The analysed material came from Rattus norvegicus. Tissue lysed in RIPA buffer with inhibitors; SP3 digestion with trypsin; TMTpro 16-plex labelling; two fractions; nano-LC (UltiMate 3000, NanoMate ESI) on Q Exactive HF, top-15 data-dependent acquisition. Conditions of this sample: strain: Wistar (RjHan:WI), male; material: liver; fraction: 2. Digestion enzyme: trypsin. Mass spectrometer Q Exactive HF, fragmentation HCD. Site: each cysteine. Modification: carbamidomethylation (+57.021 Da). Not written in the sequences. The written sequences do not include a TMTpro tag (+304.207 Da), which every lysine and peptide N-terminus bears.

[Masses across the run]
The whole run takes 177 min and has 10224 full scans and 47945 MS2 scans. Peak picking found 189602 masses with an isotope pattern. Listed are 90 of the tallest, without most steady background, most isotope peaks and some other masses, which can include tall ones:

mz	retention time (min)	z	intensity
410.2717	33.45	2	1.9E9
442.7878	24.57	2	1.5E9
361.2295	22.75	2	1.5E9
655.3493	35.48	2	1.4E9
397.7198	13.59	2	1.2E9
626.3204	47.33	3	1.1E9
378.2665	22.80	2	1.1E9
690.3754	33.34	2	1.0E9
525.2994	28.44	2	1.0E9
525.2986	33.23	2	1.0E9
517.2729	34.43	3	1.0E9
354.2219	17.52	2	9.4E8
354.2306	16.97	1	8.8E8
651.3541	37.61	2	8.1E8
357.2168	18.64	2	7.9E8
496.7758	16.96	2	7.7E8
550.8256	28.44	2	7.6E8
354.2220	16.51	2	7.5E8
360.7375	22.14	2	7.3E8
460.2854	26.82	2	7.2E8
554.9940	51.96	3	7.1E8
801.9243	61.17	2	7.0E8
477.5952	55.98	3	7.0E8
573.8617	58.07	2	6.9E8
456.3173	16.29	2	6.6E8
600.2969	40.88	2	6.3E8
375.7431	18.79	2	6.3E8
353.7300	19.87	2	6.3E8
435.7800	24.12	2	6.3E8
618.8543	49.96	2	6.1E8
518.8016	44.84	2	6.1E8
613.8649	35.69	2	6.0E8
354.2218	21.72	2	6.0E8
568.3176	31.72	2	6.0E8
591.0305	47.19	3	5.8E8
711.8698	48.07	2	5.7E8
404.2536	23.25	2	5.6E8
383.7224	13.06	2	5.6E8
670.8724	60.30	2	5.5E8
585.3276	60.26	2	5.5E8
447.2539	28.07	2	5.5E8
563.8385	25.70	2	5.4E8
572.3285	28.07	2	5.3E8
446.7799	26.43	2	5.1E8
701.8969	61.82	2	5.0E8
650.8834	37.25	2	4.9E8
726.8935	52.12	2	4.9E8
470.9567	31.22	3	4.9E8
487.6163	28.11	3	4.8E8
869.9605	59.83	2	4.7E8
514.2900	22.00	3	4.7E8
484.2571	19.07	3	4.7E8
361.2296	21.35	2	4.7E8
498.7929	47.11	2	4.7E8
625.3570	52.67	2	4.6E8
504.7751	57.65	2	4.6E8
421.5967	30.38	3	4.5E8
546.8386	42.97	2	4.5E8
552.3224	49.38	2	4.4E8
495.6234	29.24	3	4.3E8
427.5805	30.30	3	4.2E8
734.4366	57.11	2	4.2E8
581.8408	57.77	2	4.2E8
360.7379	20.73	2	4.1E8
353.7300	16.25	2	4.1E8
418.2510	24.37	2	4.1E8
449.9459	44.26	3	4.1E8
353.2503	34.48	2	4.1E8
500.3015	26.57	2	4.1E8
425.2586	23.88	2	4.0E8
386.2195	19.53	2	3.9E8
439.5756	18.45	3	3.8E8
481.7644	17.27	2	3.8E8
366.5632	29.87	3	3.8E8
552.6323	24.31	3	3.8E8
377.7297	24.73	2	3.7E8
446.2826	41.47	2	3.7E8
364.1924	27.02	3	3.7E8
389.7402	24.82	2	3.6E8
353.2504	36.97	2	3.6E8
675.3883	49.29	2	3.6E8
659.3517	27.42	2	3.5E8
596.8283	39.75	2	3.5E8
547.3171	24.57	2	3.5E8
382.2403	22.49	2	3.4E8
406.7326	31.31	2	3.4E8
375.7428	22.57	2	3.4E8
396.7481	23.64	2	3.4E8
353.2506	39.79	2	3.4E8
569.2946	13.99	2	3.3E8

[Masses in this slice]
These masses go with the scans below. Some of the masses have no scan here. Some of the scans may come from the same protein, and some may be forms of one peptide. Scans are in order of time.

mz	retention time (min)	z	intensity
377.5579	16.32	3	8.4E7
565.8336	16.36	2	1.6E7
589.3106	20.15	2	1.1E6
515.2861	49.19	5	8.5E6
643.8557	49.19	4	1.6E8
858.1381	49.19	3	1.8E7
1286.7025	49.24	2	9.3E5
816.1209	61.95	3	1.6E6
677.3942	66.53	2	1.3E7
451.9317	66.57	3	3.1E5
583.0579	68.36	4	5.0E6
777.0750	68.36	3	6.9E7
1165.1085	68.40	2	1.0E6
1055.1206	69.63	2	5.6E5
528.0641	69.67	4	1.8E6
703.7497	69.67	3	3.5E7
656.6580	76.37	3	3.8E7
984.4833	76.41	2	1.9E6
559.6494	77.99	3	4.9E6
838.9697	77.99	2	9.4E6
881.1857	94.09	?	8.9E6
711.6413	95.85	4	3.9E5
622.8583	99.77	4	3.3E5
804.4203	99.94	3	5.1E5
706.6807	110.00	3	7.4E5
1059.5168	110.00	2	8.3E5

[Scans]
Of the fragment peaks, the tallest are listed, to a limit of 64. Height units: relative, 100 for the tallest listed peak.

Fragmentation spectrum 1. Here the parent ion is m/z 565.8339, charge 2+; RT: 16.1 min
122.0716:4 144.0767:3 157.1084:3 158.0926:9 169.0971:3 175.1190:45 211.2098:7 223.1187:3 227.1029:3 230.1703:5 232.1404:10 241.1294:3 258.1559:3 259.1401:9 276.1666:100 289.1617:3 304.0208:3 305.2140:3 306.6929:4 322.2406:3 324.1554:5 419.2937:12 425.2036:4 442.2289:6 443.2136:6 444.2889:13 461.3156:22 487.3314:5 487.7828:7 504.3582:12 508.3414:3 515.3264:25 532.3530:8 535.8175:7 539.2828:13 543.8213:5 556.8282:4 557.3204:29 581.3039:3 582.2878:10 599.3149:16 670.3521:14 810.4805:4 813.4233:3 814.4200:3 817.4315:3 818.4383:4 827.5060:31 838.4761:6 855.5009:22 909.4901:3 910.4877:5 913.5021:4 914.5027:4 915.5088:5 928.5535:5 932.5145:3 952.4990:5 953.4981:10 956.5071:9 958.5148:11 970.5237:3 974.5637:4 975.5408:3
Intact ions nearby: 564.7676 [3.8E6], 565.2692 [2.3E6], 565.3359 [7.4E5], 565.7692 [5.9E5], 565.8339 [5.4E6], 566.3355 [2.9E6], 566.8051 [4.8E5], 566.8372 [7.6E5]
Leading candidate: RAPPETR [highly likely]
Annotated peaks:
276.1666,y2
175.1190,y1
827.5060,a5
557.3204,precursor-NH3 2+
515.3264,b2-NH3
855.5009,b5
461.3156,b1
599.3149,y5
670.3521,y6
504.3582,a2
582.2878,y5-NH3
158.0926,y1-NH3
259.1401,y2-NH3
532.3530,b2
838.4761,b5-NH3
324.1554,int. PPE
556.8282,precursor-H2O 2+
425.2036,int. PPET
227.1029,int. PE
581.3039,y5-H2O
258.1559,y2-H2O
169.0971,int. AP
157.1084,y1-H2O
305.2140,cleaved tag

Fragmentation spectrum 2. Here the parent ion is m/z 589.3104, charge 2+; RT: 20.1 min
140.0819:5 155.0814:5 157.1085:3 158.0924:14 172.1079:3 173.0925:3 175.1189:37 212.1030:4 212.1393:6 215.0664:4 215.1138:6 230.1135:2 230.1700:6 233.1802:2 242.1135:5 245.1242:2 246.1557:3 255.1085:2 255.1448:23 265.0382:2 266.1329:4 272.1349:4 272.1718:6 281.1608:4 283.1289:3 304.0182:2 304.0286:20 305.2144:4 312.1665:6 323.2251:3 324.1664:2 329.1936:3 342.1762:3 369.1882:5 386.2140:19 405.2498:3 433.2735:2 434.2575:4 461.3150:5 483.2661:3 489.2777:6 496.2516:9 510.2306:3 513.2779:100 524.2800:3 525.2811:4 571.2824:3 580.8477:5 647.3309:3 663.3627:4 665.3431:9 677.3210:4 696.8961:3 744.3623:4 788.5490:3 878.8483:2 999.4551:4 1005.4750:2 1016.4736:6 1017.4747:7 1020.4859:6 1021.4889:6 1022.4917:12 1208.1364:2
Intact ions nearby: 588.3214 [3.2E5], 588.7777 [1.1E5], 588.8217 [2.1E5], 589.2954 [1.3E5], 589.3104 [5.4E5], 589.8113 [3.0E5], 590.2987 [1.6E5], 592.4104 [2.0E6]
Leading candidate: EQTEGPGR [highly likely]
Annotated peaks:
175.1189,y1
386.2140,y4
158.0924,y1-NH3
312.1665,y3-NH3
215.1138,y2-NH3
369.1882,y4-NH3
305.2144,cleaved tag
434.2575,b1
212.1030,int. GPG
744.3623,y7
663.3627,b3
157.1085,y1-H2O
329.1936,y3

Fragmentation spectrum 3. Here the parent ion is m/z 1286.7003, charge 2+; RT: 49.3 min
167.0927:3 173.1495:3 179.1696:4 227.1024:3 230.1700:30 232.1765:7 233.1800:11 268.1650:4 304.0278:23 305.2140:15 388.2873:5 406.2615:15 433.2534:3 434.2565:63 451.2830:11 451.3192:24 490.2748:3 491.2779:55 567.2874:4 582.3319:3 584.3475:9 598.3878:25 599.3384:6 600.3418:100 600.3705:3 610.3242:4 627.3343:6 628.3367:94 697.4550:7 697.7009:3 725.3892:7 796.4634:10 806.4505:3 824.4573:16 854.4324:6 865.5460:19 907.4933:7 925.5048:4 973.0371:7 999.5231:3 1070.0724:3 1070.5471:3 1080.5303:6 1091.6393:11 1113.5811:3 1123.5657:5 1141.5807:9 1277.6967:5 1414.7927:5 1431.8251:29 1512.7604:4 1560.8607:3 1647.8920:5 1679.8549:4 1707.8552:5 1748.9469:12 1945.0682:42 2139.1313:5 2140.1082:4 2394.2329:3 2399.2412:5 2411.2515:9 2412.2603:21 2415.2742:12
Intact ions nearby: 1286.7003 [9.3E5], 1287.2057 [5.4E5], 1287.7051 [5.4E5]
Leading candidate: EGHPVTSEPSRPEPAVFK [almost certain]
Annotated peaks:
600.3418,a3
628.3367,b3
434.2565,b1
491.2779,b2
1945.0682,y15
1431.8251,y10
598.3878,y2
451.3192,y1
865.5460,y5
824.4573,b5
406.2615,a1
305.2140,cleaved tag
1748.9469,y13
1091.6393,y7
796.4634,a5
1141.5807,b8
973.0371,y15 2+
725.3892,b4
697.4550,y3
907.4933,b6-H2O
854.4324,b13 2+
2139.1313,y17
1647.8920,y12
1707.8552,b13
1277.6967,precursor-H2O 2+
1414.7927,y10-NH3
1123.5657,b8-H2O
1679.8549,a13
567.2874,int. PSRPE
268.1650,int. PAV
610.3242,b3-H2O
925.5048,b6
1560.8607,y11
227.1024,int. EP
1113.5811,a8
806.4505,b5-H2O
1070.0724,y17 2+

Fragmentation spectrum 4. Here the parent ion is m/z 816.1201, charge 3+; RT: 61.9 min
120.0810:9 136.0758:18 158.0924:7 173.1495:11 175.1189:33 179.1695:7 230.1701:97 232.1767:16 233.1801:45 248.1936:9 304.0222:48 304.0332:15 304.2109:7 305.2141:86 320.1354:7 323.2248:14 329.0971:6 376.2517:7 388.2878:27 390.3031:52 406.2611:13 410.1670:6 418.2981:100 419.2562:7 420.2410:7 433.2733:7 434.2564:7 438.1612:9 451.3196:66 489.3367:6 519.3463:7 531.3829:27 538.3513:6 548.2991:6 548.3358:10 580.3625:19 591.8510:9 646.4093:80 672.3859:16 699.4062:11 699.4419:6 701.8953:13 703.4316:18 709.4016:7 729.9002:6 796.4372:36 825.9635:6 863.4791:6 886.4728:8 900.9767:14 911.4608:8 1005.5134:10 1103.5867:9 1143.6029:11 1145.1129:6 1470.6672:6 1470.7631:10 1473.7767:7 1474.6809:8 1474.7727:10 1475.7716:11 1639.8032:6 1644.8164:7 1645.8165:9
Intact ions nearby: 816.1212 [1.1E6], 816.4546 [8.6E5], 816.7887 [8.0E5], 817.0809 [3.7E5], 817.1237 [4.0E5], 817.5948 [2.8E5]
Leading candidate: LLDGPSTDKDSEEK [almost certain]
Annotated peaks:
418.2981,b1
305.2141,cleaved tag
646.4093,b3
451.3196,y1
390.3031,a1
796.4372,y4
531.3829,b2
580.3625,y2
703.4316,b4
672.3859,y6 2+
900.9767,y11 2+
1103.5867,b8
911.4608,y5
709.4016,y3
729.9002,y7 2+
825.9635,b10 2+

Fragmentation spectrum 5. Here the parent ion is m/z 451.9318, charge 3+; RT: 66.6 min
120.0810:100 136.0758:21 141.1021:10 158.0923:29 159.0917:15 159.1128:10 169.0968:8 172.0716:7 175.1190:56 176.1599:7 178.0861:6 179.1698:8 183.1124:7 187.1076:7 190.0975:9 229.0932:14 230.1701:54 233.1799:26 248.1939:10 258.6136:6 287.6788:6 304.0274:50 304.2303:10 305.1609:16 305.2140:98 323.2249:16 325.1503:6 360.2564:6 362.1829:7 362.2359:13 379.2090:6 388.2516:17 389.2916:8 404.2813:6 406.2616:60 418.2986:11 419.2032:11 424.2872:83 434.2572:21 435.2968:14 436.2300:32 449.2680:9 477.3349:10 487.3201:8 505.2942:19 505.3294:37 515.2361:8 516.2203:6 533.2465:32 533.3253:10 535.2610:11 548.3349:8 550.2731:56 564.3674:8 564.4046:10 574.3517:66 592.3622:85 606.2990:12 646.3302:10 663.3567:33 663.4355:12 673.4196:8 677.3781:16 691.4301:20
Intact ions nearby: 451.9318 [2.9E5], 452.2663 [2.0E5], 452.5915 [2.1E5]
Leading candidate: TVSVLNGGFR [almost certain]
Annotated peaks:
120.0810,F immonium
305.2140,cleaved tag
592.3622,b3
574.3517,b3-H2O
406.2616,b1
550.2731,y5
175.1190,y1
505.3294,b2
663.3567,y6
436.2300,y4
533.2465,y5-NH3
158.0923,y1-NH3
691.4301,b4
305.1609,y2-NH3
229.0932,int. NGG
663.4355,a4
419.2032,y4-NH3
646.3302,y6-NH3
477.3349,a2
159.1128,int. VS-CO
487.3201,b2-H2O
673.4196,b4-H2O
169.0968,int. VS-H2O
564.3674,a3
172.0716,int. NG
187.1076,int. VS
362.1829,y3-NH3
379.2090,y3

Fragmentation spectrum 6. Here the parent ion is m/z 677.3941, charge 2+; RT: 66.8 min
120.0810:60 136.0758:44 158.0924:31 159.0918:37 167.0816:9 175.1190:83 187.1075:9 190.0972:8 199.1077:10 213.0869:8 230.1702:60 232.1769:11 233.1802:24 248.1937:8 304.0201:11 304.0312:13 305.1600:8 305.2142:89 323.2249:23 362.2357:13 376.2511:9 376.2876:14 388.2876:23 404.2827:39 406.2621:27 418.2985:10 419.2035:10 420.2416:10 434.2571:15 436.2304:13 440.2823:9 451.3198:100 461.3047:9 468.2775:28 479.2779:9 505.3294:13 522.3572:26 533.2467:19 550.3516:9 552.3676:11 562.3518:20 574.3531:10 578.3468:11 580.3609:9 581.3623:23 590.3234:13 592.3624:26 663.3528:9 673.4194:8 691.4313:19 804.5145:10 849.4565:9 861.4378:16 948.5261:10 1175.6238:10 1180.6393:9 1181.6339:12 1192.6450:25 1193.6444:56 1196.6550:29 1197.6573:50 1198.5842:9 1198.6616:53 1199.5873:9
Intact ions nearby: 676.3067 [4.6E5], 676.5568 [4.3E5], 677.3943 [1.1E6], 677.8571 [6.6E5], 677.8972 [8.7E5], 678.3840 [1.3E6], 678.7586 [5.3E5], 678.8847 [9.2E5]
Same neutral mass as scan 5, in a different charge state and at about the same time. Shared peaks include that scan's b1, b2, b3, b4, y1, y4 and y6.
Leading candidate: TVSVLNGGFR [almost certain]
Annotated peaks:
305.2142,cleaved tag
175.1190,y1
120.0810,F immonium
158.0924,y1-NH3
406.2621,b1
592.3624,b3
691.4313,b4
533.2467,y5-NH3
436.2304,y4
505.3294,b2
804.5145,b5
574.3531,b3-H2O
948.5261,y9
419.2035,y4-NH3
849.4565,y8
663.3528,y6
305.1600,y2-NH3
673.4194,b4-H2O

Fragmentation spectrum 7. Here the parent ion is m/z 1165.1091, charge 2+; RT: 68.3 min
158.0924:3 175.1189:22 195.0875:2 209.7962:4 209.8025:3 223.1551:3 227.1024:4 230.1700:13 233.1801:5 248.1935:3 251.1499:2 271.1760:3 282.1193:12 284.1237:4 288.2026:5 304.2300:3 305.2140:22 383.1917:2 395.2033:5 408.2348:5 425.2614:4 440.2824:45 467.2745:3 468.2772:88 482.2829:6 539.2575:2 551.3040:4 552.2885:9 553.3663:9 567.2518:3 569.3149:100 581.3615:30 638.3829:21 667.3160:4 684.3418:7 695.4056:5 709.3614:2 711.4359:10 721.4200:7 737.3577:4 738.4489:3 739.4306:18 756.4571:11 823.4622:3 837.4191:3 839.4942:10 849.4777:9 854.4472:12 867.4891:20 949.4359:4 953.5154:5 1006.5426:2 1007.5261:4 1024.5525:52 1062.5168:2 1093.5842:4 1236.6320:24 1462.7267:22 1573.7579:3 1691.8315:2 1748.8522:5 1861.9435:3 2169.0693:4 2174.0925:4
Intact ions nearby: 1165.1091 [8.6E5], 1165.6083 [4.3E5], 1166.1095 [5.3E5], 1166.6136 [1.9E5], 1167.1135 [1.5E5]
Leading candidate: YLGTQPEPDAVGLDSGHIR [almost certain]
Annotated peaks:
569.3149,y5
468.2772,b1
1024.5525,y10
440.2824,a1
581.3615,b2
1236.6320,y12
1462.7267,y14
305.2140,cleaved tag
175.1189,y1
638.3829,b3
867.4891,b5
739.4306,b4
282.1193,int. SGH
854.4472,y8
839.4942,a5
711.4359,a4
553.3663,a2
849.4777,b5-H2O
552.2885,y5-NH3
721.4200,b4-H2O
684.3418,y6
482.2829,y4
395.2033,int. SGHI
1748.8522,y17
288.2026,y2
408.2348,y3-NH3
953.5154,y9
284.1237,int. PDA
425.2614,y3
667.3160,y6-NH3
1093.5842,b7
227.1024,int. PE
551.3040,y5-H2O
1007.5261,y10-NH3
1861.9435,y18
1573.7579,y15-NH3
271.1760,y2-NH3
837.4191,y8-NH3
223.1551,int. HI-CO
158.0924,y1-NH3
1006.5426,y10-H2O
195.0875,int. GH
383.1917,int. PDAV
1691.8315,y16
251.1499,int. HI

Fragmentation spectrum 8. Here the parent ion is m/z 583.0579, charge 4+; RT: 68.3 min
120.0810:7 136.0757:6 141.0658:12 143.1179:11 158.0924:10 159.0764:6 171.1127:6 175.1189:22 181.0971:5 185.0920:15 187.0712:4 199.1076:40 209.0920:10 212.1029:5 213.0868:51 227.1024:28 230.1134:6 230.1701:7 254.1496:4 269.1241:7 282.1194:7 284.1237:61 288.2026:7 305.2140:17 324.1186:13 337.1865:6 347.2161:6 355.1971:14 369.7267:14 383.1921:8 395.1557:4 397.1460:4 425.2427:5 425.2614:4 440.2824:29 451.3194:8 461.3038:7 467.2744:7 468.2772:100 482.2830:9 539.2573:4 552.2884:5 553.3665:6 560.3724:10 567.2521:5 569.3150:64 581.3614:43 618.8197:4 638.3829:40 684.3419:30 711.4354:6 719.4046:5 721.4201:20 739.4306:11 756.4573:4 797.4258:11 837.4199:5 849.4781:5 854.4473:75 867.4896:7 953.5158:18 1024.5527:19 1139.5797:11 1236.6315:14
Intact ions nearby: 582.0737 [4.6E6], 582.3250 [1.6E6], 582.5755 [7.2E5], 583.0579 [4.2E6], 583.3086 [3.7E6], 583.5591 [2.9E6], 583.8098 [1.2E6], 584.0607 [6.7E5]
Same neutral mass as scan 7, in a different charge state and at about the same time. Recurring here: that scan's y3, y4, y5, y6, y8, y9, y10 and y12.
Leading candidate: YLGTQPEPDAVGLDSGHIR [almost certain]
Annotated peaks:
468.2772,b1
854.4473,y8
569.3150,y5
284.1237,int. PDA
213.0868,int. PD
581.3614,b2
199.1076,int. PE-CO
638.3829,b3
684.3419,y6
440.2824,a1
227.1024,int. PE
175.1189,y1
721.4201,b4-H2O
1024.5527,y10
953.5158,y9
305.2140,cleaved tag
185.0920,int. PD-CO
1236.6315,y12
141.0658,int. GT-H2O
739.4306,b4
143.1179,int. LG-CO
1139.5797,y11
797.4258,y7
209.0920,int. PE-H2O
158.0924,y1-NH3
482.2830,y4
383.1921,int. PDAV
288.2026,y2
867.4896,b5
282.1194,int. SGH
553.3665,a2
159.0764,int. GT
230.1134,int. TQ
136.0757,Y immonium
711.4354,a4
171.1127,int. LG
552.2884,y5-NH3
849.4781,b5-H2O
837.4199,y8-NH3
212.1029,int. TQ-H2O
425.2614,y3
618.8197,y12 2+
187.0712,int. DA
397.1460,int. DSGH

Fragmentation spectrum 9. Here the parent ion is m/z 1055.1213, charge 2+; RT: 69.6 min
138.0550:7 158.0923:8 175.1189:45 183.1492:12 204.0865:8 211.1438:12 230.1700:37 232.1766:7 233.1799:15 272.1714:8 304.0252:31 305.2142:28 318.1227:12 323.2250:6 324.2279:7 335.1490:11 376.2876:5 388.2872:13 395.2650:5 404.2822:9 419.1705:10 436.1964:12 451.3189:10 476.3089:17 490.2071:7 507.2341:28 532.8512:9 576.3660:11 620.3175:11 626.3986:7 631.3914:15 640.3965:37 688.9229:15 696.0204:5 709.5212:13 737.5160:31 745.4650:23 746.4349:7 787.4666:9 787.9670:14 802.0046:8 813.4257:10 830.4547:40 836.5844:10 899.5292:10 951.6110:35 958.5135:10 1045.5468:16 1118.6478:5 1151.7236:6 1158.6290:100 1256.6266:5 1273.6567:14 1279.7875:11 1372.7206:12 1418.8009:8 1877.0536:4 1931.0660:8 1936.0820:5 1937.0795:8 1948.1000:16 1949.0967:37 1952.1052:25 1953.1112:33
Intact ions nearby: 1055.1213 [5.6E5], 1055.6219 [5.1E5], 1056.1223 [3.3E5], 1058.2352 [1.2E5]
Leading candidate: KVDLSQPLIATCR [almost certain]
Annotated peaks:
1158.6290,y10
175.1189,y1
830.4547,y7
640.3965,b6 2+
951.6110,b3
737.5160,b1
507.2341,y4
305.2142,cleaved tag
745.4650,b8 2+
1045.5468,y9
688.9229,b7 2+
631.3914,b6-H2O 2+
1273.6567,y11
709.5212,a1
436.1964,y3
1372.7206,y12
211.1438,int. PL
318.1227,y2-NH3
183.1492,int. PL-CO
1279.7875,b6
335.1490,y2
620.3175,y5
958.5135,y8
419.1705,y3-NH3
836.5844,b2
813.4257,y7-NH3
158.0923,y1-NH3
802.0046,b9 2+
490.2071,y4-NH3
324.2279,int. PLI
1151.7236,b5
1256.6266,y11-NH3
395.2650,int. PLIA

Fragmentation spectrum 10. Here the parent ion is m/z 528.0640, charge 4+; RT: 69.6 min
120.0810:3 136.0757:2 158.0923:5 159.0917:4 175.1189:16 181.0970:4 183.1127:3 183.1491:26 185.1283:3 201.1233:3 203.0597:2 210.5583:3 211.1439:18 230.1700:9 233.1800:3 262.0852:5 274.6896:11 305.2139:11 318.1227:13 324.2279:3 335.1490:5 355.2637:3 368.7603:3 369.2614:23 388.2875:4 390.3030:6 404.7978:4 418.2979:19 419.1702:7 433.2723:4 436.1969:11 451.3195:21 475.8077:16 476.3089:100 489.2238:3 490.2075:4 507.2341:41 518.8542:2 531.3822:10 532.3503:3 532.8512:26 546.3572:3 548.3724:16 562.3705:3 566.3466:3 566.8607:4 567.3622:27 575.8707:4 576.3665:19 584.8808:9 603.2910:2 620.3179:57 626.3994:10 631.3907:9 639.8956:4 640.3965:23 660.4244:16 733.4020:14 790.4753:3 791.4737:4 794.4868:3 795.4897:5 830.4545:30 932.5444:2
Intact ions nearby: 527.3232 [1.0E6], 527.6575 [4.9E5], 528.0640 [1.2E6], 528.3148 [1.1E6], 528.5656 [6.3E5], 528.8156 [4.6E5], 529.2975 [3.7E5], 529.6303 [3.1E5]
Same neutral mass as scan 9, in a different charge state and at about the same time. The peaks in common include scan 9's b6 2+, y1, y2, y3, y4, y5 and y7.
Leading candidate: KVDLSQPLIATCR [almost certain]
Annotated peaks:
476.3089,b3 2+
620.3179,y5
507.2341,y4
830.4545,y7
567.3622,b5-H2O 2+
532.8512,b4 2+
183.1491,int. PL-CO
640.3965,b6 2+
369.2614,b1 2+
576.3665,b5 2+
211.1439,int. PL
175.1189,y1
733.4020,y6
318.1227,y2-NH3
436.1969,y3
305.2139,cleaved tag
631.3907,b6-H2O 2+
419.1702,y3-NH3
158.0923,y1-NH3
262.0852,int. TC
335.1490,y2
490.2075,y4-NH3
489.2238,y4-H2O
183.1127,int. LS-H2O
185.1283,int. IA
201.1233,int. LS
324.2279,int. PLI
603.2910,y5-NH3

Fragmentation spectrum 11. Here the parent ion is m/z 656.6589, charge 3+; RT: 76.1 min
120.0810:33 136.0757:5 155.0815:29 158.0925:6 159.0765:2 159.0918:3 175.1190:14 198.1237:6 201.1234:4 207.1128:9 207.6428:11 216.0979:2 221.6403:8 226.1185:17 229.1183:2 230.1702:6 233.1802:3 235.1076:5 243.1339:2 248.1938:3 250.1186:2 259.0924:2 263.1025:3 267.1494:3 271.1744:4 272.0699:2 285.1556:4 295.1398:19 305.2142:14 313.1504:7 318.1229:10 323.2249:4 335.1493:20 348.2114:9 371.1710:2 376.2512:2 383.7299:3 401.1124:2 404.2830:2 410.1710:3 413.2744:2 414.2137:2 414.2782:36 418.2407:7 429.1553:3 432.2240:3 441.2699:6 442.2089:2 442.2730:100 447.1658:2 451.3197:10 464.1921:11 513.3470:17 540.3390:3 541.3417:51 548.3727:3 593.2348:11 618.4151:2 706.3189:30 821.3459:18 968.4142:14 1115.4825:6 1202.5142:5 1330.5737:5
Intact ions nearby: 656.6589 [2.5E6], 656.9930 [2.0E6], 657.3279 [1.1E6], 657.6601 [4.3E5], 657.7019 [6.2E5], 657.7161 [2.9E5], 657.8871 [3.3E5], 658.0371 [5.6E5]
Leading candidate: HVPGASFFDIEECR [almost certain]
Annotated peaks:
442.2730,b1
541.3417,b2
414.2782,a1
120.0810,F immonium
706.3189,y5
155.0815,int. PG
335.1493,y2
821.3459,y6
226.1185,int. PGA
513.3470,a2
968.4142,y7
305.2142,cleaved tag
175.1190,y1
464.1921,y3
593.2348,y4
318.1229,y2-NH3
207.1128,int. SF-CO
348.2114,b4 2+
221.6403,b1 2+
313.1504,int. PGAS
418.2407,b6-H2O 2+
158.0925,y1-NH3
1115.4825,y8
1202.5142,y9
1330.5737,y11
235.1076,int. SF
271.1744,b2 2+
201.1234,int. DI-CO
410.1710,int. FFD
263.1025,int. FD
383.7299,b5 2+
216.0979,int. GAS
229.1183,int. DI
243.1339,int. IE
447.1658,y3-NH3
259.0924,int. EE
159.0765,int. AS

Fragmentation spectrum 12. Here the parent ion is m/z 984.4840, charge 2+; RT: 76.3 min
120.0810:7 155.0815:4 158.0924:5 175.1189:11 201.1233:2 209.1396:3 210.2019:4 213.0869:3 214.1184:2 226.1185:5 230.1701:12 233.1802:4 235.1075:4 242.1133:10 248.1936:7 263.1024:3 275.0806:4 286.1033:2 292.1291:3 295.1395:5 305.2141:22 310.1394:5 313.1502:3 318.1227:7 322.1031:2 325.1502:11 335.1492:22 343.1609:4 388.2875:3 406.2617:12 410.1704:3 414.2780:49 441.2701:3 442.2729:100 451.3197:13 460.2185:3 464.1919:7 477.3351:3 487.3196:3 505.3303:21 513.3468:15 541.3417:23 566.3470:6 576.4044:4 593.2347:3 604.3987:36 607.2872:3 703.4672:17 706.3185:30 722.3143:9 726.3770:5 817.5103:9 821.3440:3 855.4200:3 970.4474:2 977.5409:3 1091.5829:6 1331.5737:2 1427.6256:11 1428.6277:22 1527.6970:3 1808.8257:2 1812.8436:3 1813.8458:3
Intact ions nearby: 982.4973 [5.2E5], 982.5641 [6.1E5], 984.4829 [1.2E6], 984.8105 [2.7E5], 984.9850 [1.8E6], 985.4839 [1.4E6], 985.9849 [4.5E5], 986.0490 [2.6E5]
The same neutral mass as scan 11, at another charge and at about the same time. Recurring here: scan 11's b1, b2, y1, y2, y3, y4, y5 and y6.
Leading candidate: HVPGASFFDIEECR [almost certain]
Annotated peaks:
442.2729,b1
414.2780,a1
706.3185,y5
541.3417,b2
305.2141,cleaved tag
335.1492,y2
513.3468,a2
1427.6256,y12
175.1189,y1
464.1919,y3
120.0810,F immonium
318.1227,y2-NH3
158.0924,y1-NH3
226.1185,int. PGA
155.0815,int. PG
235.1075,int. SF
607.2872,int. PGASFF
460.2185,int. PGASF
313.1502,int. PGAS
593.2347,y4
263.1024,int. FD
410.1704,int. FFD
821.3440,y6

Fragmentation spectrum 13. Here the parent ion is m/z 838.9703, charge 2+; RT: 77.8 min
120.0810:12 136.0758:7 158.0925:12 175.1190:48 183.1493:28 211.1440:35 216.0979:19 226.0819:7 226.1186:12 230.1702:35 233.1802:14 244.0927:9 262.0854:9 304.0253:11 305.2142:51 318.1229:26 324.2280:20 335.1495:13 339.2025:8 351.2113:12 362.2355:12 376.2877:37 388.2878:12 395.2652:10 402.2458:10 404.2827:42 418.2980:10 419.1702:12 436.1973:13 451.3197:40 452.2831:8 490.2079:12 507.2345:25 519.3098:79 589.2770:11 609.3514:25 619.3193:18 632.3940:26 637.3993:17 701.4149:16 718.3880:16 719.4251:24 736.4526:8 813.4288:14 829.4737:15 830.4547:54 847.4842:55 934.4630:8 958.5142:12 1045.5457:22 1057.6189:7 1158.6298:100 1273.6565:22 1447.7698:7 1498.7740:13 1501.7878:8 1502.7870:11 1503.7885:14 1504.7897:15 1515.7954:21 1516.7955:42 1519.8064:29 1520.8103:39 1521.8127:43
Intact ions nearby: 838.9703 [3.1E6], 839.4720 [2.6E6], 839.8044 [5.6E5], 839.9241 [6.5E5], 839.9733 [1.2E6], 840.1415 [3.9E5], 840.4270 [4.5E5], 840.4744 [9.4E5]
Compared with scan 10, the neutral mass is about 432.30 Da lighter. Shared peaks include scan 10's y1, y2, y3, y4 and y7.
Leading candidate: VDLSQPLIATCR [almost certain]
Annotated peaks:
1158.6298,y10
519.3098,b2
847.4842,b5
830.4547,y7
305.2142,cleaved tag
175.1190,y1
404.2827,b1
376.2877,a1
211.1440,int. PL
183.1493,int. PL-CO
632.3940,b3
318.1229,y2-NH3
507.2345,y4
719.4251,b4
1045.5457,y9
1273.6565,y11
324.2280,int. PLI
216.0979,int. SQ
701.4149,b4-H2O
829.4737,b5-H2O
813.4288,y7-NH3
436.1973,y3
335.1495,y2
158.0925,y1-NH3
419.1702,y3-NH3
490.2079,y4-NH3
958.5142,y8
226.1186,int. QP
395.2652,int. PLIA
262.0854,int. TC
339.2025,int. QPL
452.2831,int. QPLI
1057.6189,b7

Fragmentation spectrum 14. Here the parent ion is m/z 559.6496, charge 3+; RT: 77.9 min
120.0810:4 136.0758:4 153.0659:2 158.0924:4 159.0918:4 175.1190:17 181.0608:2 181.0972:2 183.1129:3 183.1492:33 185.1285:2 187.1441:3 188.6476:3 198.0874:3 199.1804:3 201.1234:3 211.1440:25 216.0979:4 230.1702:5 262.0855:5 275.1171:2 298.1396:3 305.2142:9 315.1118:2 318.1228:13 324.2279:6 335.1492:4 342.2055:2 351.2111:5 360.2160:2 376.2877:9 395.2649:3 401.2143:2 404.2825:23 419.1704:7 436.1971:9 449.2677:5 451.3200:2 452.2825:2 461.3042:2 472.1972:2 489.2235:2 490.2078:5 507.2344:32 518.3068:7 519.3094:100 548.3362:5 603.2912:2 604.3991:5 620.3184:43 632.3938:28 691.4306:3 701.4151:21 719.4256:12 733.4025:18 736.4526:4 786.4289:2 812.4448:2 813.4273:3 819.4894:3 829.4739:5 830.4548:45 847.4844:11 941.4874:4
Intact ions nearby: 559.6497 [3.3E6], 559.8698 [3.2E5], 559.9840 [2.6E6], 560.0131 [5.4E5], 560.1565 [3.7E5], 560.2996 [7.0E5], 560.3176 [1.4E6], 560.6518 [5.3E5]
Same neutral mass as scan 13, at another charge and at about the same time. Recurring here: scan 13's b3, b4, b5, y1, y2, y3, y4 and y7.
Leading candidate: VDLSQPLIATCR [almost certain]
Annotated peaks:
519.3094,b2
830.4548,y7
620.3184,y5
183.1492,int. PL-CO
507.2344,y4
632.3938,b3
211.1440,int. PL
404.2825,b1
701.4151,b4-H2O
733.4025,y6
175.1190,y1
318.1228,y2-NH3
719.4256,b4
847.4844,b5
436.1971,y3
305.2142,cleaved tag
376.2877,a1
419.1704,y3-NH3
324.2279,int. PLI
604.3991,a3
262.0855,int. TC
490.2078,y4-NH3
829.4739,b5-H2O
158.0924,y1-NH3
216.0979,int. SQ
335.1492,y2
941.4874,y8-NH3
201.1234,int. LS
395.2649,int. PLIA
819.4894,a5
183.1129,int. LS-H2O
198.0874,int. SQ-H2O
813.4273,y7-NH3
691.4306,a4
603.2912,y5-NH3
489.2235,y4-H2O
812.4448,y7-H2O
185.1285,int. IA

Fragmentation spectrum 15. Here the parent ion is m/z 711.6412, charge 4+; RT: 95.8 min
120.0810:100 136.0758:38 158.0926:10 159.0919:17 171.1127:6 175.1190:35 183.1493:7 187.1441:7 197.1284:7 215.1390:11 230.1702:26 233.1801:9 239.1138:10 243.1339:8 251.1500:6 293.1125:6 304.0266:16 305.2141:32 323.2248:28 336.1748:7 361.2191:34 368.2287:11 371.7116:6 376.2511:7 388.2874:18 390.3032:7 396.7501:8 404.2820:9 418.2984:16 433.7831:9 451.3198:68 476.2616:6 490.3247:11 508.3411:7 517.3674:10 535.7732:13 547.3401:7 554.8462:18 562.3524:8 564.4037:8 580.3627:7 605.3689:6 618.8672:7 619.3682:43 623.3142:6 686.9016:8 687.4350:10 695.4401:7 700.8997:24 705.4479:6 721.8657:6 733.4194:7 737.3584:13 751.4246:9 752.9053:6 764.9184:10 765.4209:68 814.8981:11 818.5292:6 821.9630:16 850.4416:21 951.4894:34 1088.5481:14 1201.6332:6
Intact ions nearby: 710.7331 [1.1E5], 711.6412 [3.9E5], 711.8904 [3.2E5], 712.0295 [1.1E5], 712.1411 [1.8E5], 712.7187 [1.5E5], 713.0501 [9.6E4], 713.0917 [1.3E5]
Leading candidate: KEIEEYELLHTLNFDSVR [almost certain]
Annotated peaks:
120.0810,F immonium
765.4209,b7 2+
619.3682,b5 2+
136.0758,Y immonium
175.1190,y1
361.2191,y3
951.4894,y8
305.2141,cleaved tag
700.8997,b6 2+
850.4416,y7
554.8462,b4 2+
821.9630,b8 2+
1088.5481,y9
737.3584,y6
535.7732,y9-H2O 2+
490.3247,b3 2+
215.1390,int. TL
158.0926,y1-NH3
239.1138,int. HT
433.7831,b2 2+
243.1339,int. EI
197.1284,int. TL-H2O
187.1441,int. TL-CO
251.1500,int. LH
293.1125,int. EY
1201.6332,y10
623.3142,y5

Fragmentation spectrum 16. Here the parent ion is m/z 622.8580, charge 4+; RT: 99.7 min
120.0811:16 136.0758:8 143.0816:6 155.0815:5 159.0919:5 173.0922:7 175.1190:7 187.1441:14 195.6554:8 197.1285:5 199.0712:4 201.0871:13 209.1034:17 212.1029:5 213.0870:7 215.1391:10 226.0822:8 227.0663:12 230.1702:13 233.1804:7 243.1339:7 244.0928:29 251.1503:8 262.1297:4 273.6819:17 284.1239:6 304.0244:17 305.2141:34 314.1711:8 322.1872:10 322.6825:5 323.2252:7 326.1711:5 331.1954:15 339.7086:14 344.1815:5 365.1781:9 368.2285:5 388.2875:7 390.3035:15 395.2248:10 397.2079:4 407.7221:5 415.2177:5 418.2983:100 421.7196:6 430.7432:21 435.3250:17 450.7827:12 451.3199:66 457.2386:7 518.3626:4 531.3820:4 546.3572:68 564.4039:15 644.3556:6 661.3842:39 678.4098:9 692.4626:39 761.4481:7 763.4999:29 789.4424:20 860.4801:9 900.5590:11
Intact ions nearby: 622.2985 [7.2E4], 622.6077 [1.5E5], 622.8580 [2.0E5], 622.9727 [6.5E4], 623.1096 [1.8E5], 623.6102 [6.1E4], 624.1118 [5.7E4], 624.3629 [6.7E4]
Leading candidate: LQDQAAETIEALHAAGLK as its M+1 isotope [almost certain]
Annotated peaks:
418.2983,b1
546.3572,b2
451.3199,y1
692.4626,y4
661.3842,b3
305.2141,cleaved tag
244.0928,int. QD
763.4999,y5
789.4424,b4
209.1034,int. HA
564.4039,y2
390.3035,a1
187.1441,int. TI-CO
201.0871,int. AE
450.7827,y6 2+
900.5590,y6
322.1872,int. ALH
215.1391,int. TI
860.4801,b5
251.1503,int. LH
314.1711,int. IEA
243.1339,int. IE
173.0922,int. AE-CO
761.4481,a4
143.0816,int. AA
644.3556,b3-NH3
344.1815,int. ETI
326.1711,int. ETI-H2O
415.2177,int. AETI
197.1285,int. TI-H2O
518.3626,a2

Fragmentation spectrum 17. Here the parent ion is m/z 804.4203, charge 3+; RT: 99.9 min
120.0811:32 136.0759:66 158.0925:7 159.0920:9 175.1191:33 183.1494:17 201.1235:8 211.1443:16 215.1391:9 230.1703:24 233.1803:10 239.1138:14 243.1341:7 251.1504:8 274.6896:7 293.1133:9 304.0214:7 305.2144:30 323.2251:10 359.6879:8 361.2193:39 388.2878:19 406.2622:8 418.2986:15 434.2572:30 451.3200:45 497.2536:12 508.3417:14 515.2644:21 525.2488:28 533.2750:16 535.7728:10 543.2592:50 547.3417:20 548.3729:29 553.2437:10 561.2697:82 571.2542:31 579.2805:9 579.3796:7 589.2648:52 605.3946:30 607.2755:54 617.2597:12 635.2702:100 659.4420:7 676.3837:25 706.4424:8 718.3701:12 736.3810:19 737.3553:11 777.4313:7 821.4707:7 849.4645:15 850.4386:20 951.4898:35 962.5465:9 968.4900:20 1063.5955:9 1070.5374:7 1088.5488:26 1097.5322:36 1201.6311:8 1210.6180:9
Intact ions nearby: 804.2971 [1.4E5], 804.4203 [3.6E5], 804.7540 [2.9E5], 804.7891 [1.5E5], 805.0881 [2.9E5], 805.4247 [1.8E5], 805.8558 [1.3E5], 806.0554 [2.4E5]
Relative to scan 15, this peptide measures about 432.30 Da lighter. Shared peaks include that scan's y1, y3, y6, y7, y8, y9 and y10.
Leading candidate: EIEEYELLHTLNFDSVR [almost certain]
Annotated peaks:
136.0759,Y immonium
361.2193,y3
1097.5322,b6
951.4898,y8
175.1191,y1
120.0811,F immonium
434.2572,b1
305.2144,cleaved tag
1088.5488,y9
676.3837,b3
968.4900,b5
850.4386,y7
547.3417,b2
737.3553,y6
535.7728,y9-H2O 2+
1210.6180,b7
1201.6311,y10
406.2622,a1
158.0925,y1-NH3
1070.5374,y9-H2O

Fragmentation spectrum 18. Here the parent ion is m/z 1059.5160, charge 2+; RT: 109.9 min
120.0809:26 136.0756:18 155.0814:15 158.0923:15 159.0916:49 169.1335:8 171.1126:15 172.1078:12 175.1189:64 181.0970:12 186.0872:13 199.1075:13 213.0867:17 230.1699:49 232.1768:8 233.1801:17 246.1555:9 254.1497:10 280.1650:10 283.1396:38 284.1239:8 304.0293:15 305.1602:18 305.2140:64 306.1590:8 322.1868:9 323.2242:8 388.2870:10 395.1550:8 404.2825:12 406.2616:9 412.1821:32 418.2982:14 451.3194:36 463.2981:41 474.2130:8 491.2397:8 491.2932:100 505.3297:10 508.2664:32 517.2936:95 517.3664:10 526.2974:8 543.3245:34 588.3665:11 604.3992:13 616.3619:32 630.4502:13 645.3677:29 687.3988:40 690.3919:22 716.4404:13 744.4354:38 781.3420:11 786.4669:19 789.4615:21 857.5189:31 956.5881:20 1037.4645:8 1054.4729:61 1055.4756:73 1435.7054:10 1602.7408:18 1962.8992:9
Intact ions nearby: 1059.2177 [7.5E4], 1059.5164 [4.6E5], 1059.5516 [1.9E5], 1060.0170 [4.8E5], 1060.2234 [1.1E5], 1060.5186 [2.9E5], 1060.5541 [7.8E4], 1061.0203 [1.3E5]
Leading candidate: PDVAVYDGSWSEWFR [almost certain]
Annotated peaks:
517.2936,b2
1055.4756,y8 13C
305.2140,cleaved tag
175.1189,y1
1054.4729,y8
159.0916,W immonium
687.3988,b4
616.3619,b3
508.2664,y3
120.0809,F immonium
786.4669,b5
136.0756,Y immonium
305.1602,y2-NH3
158.0923,y1-NH3
588.3665,a3
322.1868,y2
491.2397,y3-NH3

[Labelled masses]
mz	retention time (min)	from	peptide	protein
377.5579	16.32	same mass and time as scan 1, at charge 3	RAPPETR	Tst
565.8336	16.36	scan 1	RAPPETR	Tst
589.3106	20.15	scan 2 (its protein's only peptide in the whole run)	EQTEGPGR	G4 (rests on one peptide)
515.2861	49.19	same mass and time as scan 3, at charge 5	EGHPVTSEPSRPEPAVFK	Tst
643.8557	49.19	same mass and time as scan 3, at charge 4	EGHPVTSEPSRPEPAVFK	Tst
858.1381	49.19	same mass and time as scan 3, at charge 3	EGHPVTSEPSRPEPAVFK	Tst
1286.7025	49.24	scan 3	EGHPVTSEPSRPEPAVFK	Tst
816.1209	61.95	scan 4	LLDGPSTDKDSEEK	Tcea1
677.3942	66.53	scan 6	TVSVLNGGFR	Tst
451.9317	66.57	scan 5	TVSVLNGGFR	Tst
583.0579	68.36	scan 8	YLGTQPEPDAVGLDSGHIR	Tst
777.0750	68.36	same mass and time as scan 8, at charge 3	YLGTQPEPDAVGLDSGHIR	Tst
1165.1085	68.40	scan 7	YLGTQPEPDAVGLDSGHIR	Tst
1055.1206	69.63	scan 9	KVDLSQPLIATCR	Tst
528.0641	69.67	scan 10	KVDLSQPLIATCR	Tst
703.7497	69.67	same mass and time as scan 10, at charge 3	KVDLSQPLIATCR	Tst
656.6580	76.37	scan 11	HVPGASFFDIEECR	Tst
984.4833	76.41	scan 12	HVPGASFFDIEECR	Tst
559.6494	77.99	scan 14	VDLSQPLIATCR	Tst
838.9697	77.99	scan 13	VDLSQPLIATCR	Tst
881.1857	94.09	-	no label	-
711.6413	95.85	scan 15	KEIEEYELLHTLNFDSVR	Atp11c
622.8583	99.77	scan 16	LQDQAAETIEALHAAGLK as its M+1 isotope	Atp11c
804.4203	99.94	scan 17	EIEEYELLHTLNFDSVR	Atp11c
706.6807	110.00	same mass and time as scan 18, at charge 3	PDVAVYDGSWSEWFR	Tst
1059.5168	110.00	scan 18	PDVAVYDGSWSEWFR	Tst

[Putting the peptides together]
- Scans 1, 3, 5, 6, 7, 8, 9, 10, 11, 12, 13, 14 and 18: 8 peptides of Thiosulfate sulfurtransferase (Tst, P24329). These scans cover residues 52-65, 123-132, 137-154, 188-206, 237-249 and 267-288 of its 297 residues.
- Scans 15, 16 and 17: 3 peptides of Phospholipid-transporting ATPase (Atp11c, D3ZFC5). These scans cover residues 527-544 and 652-669 of its 1151 residues.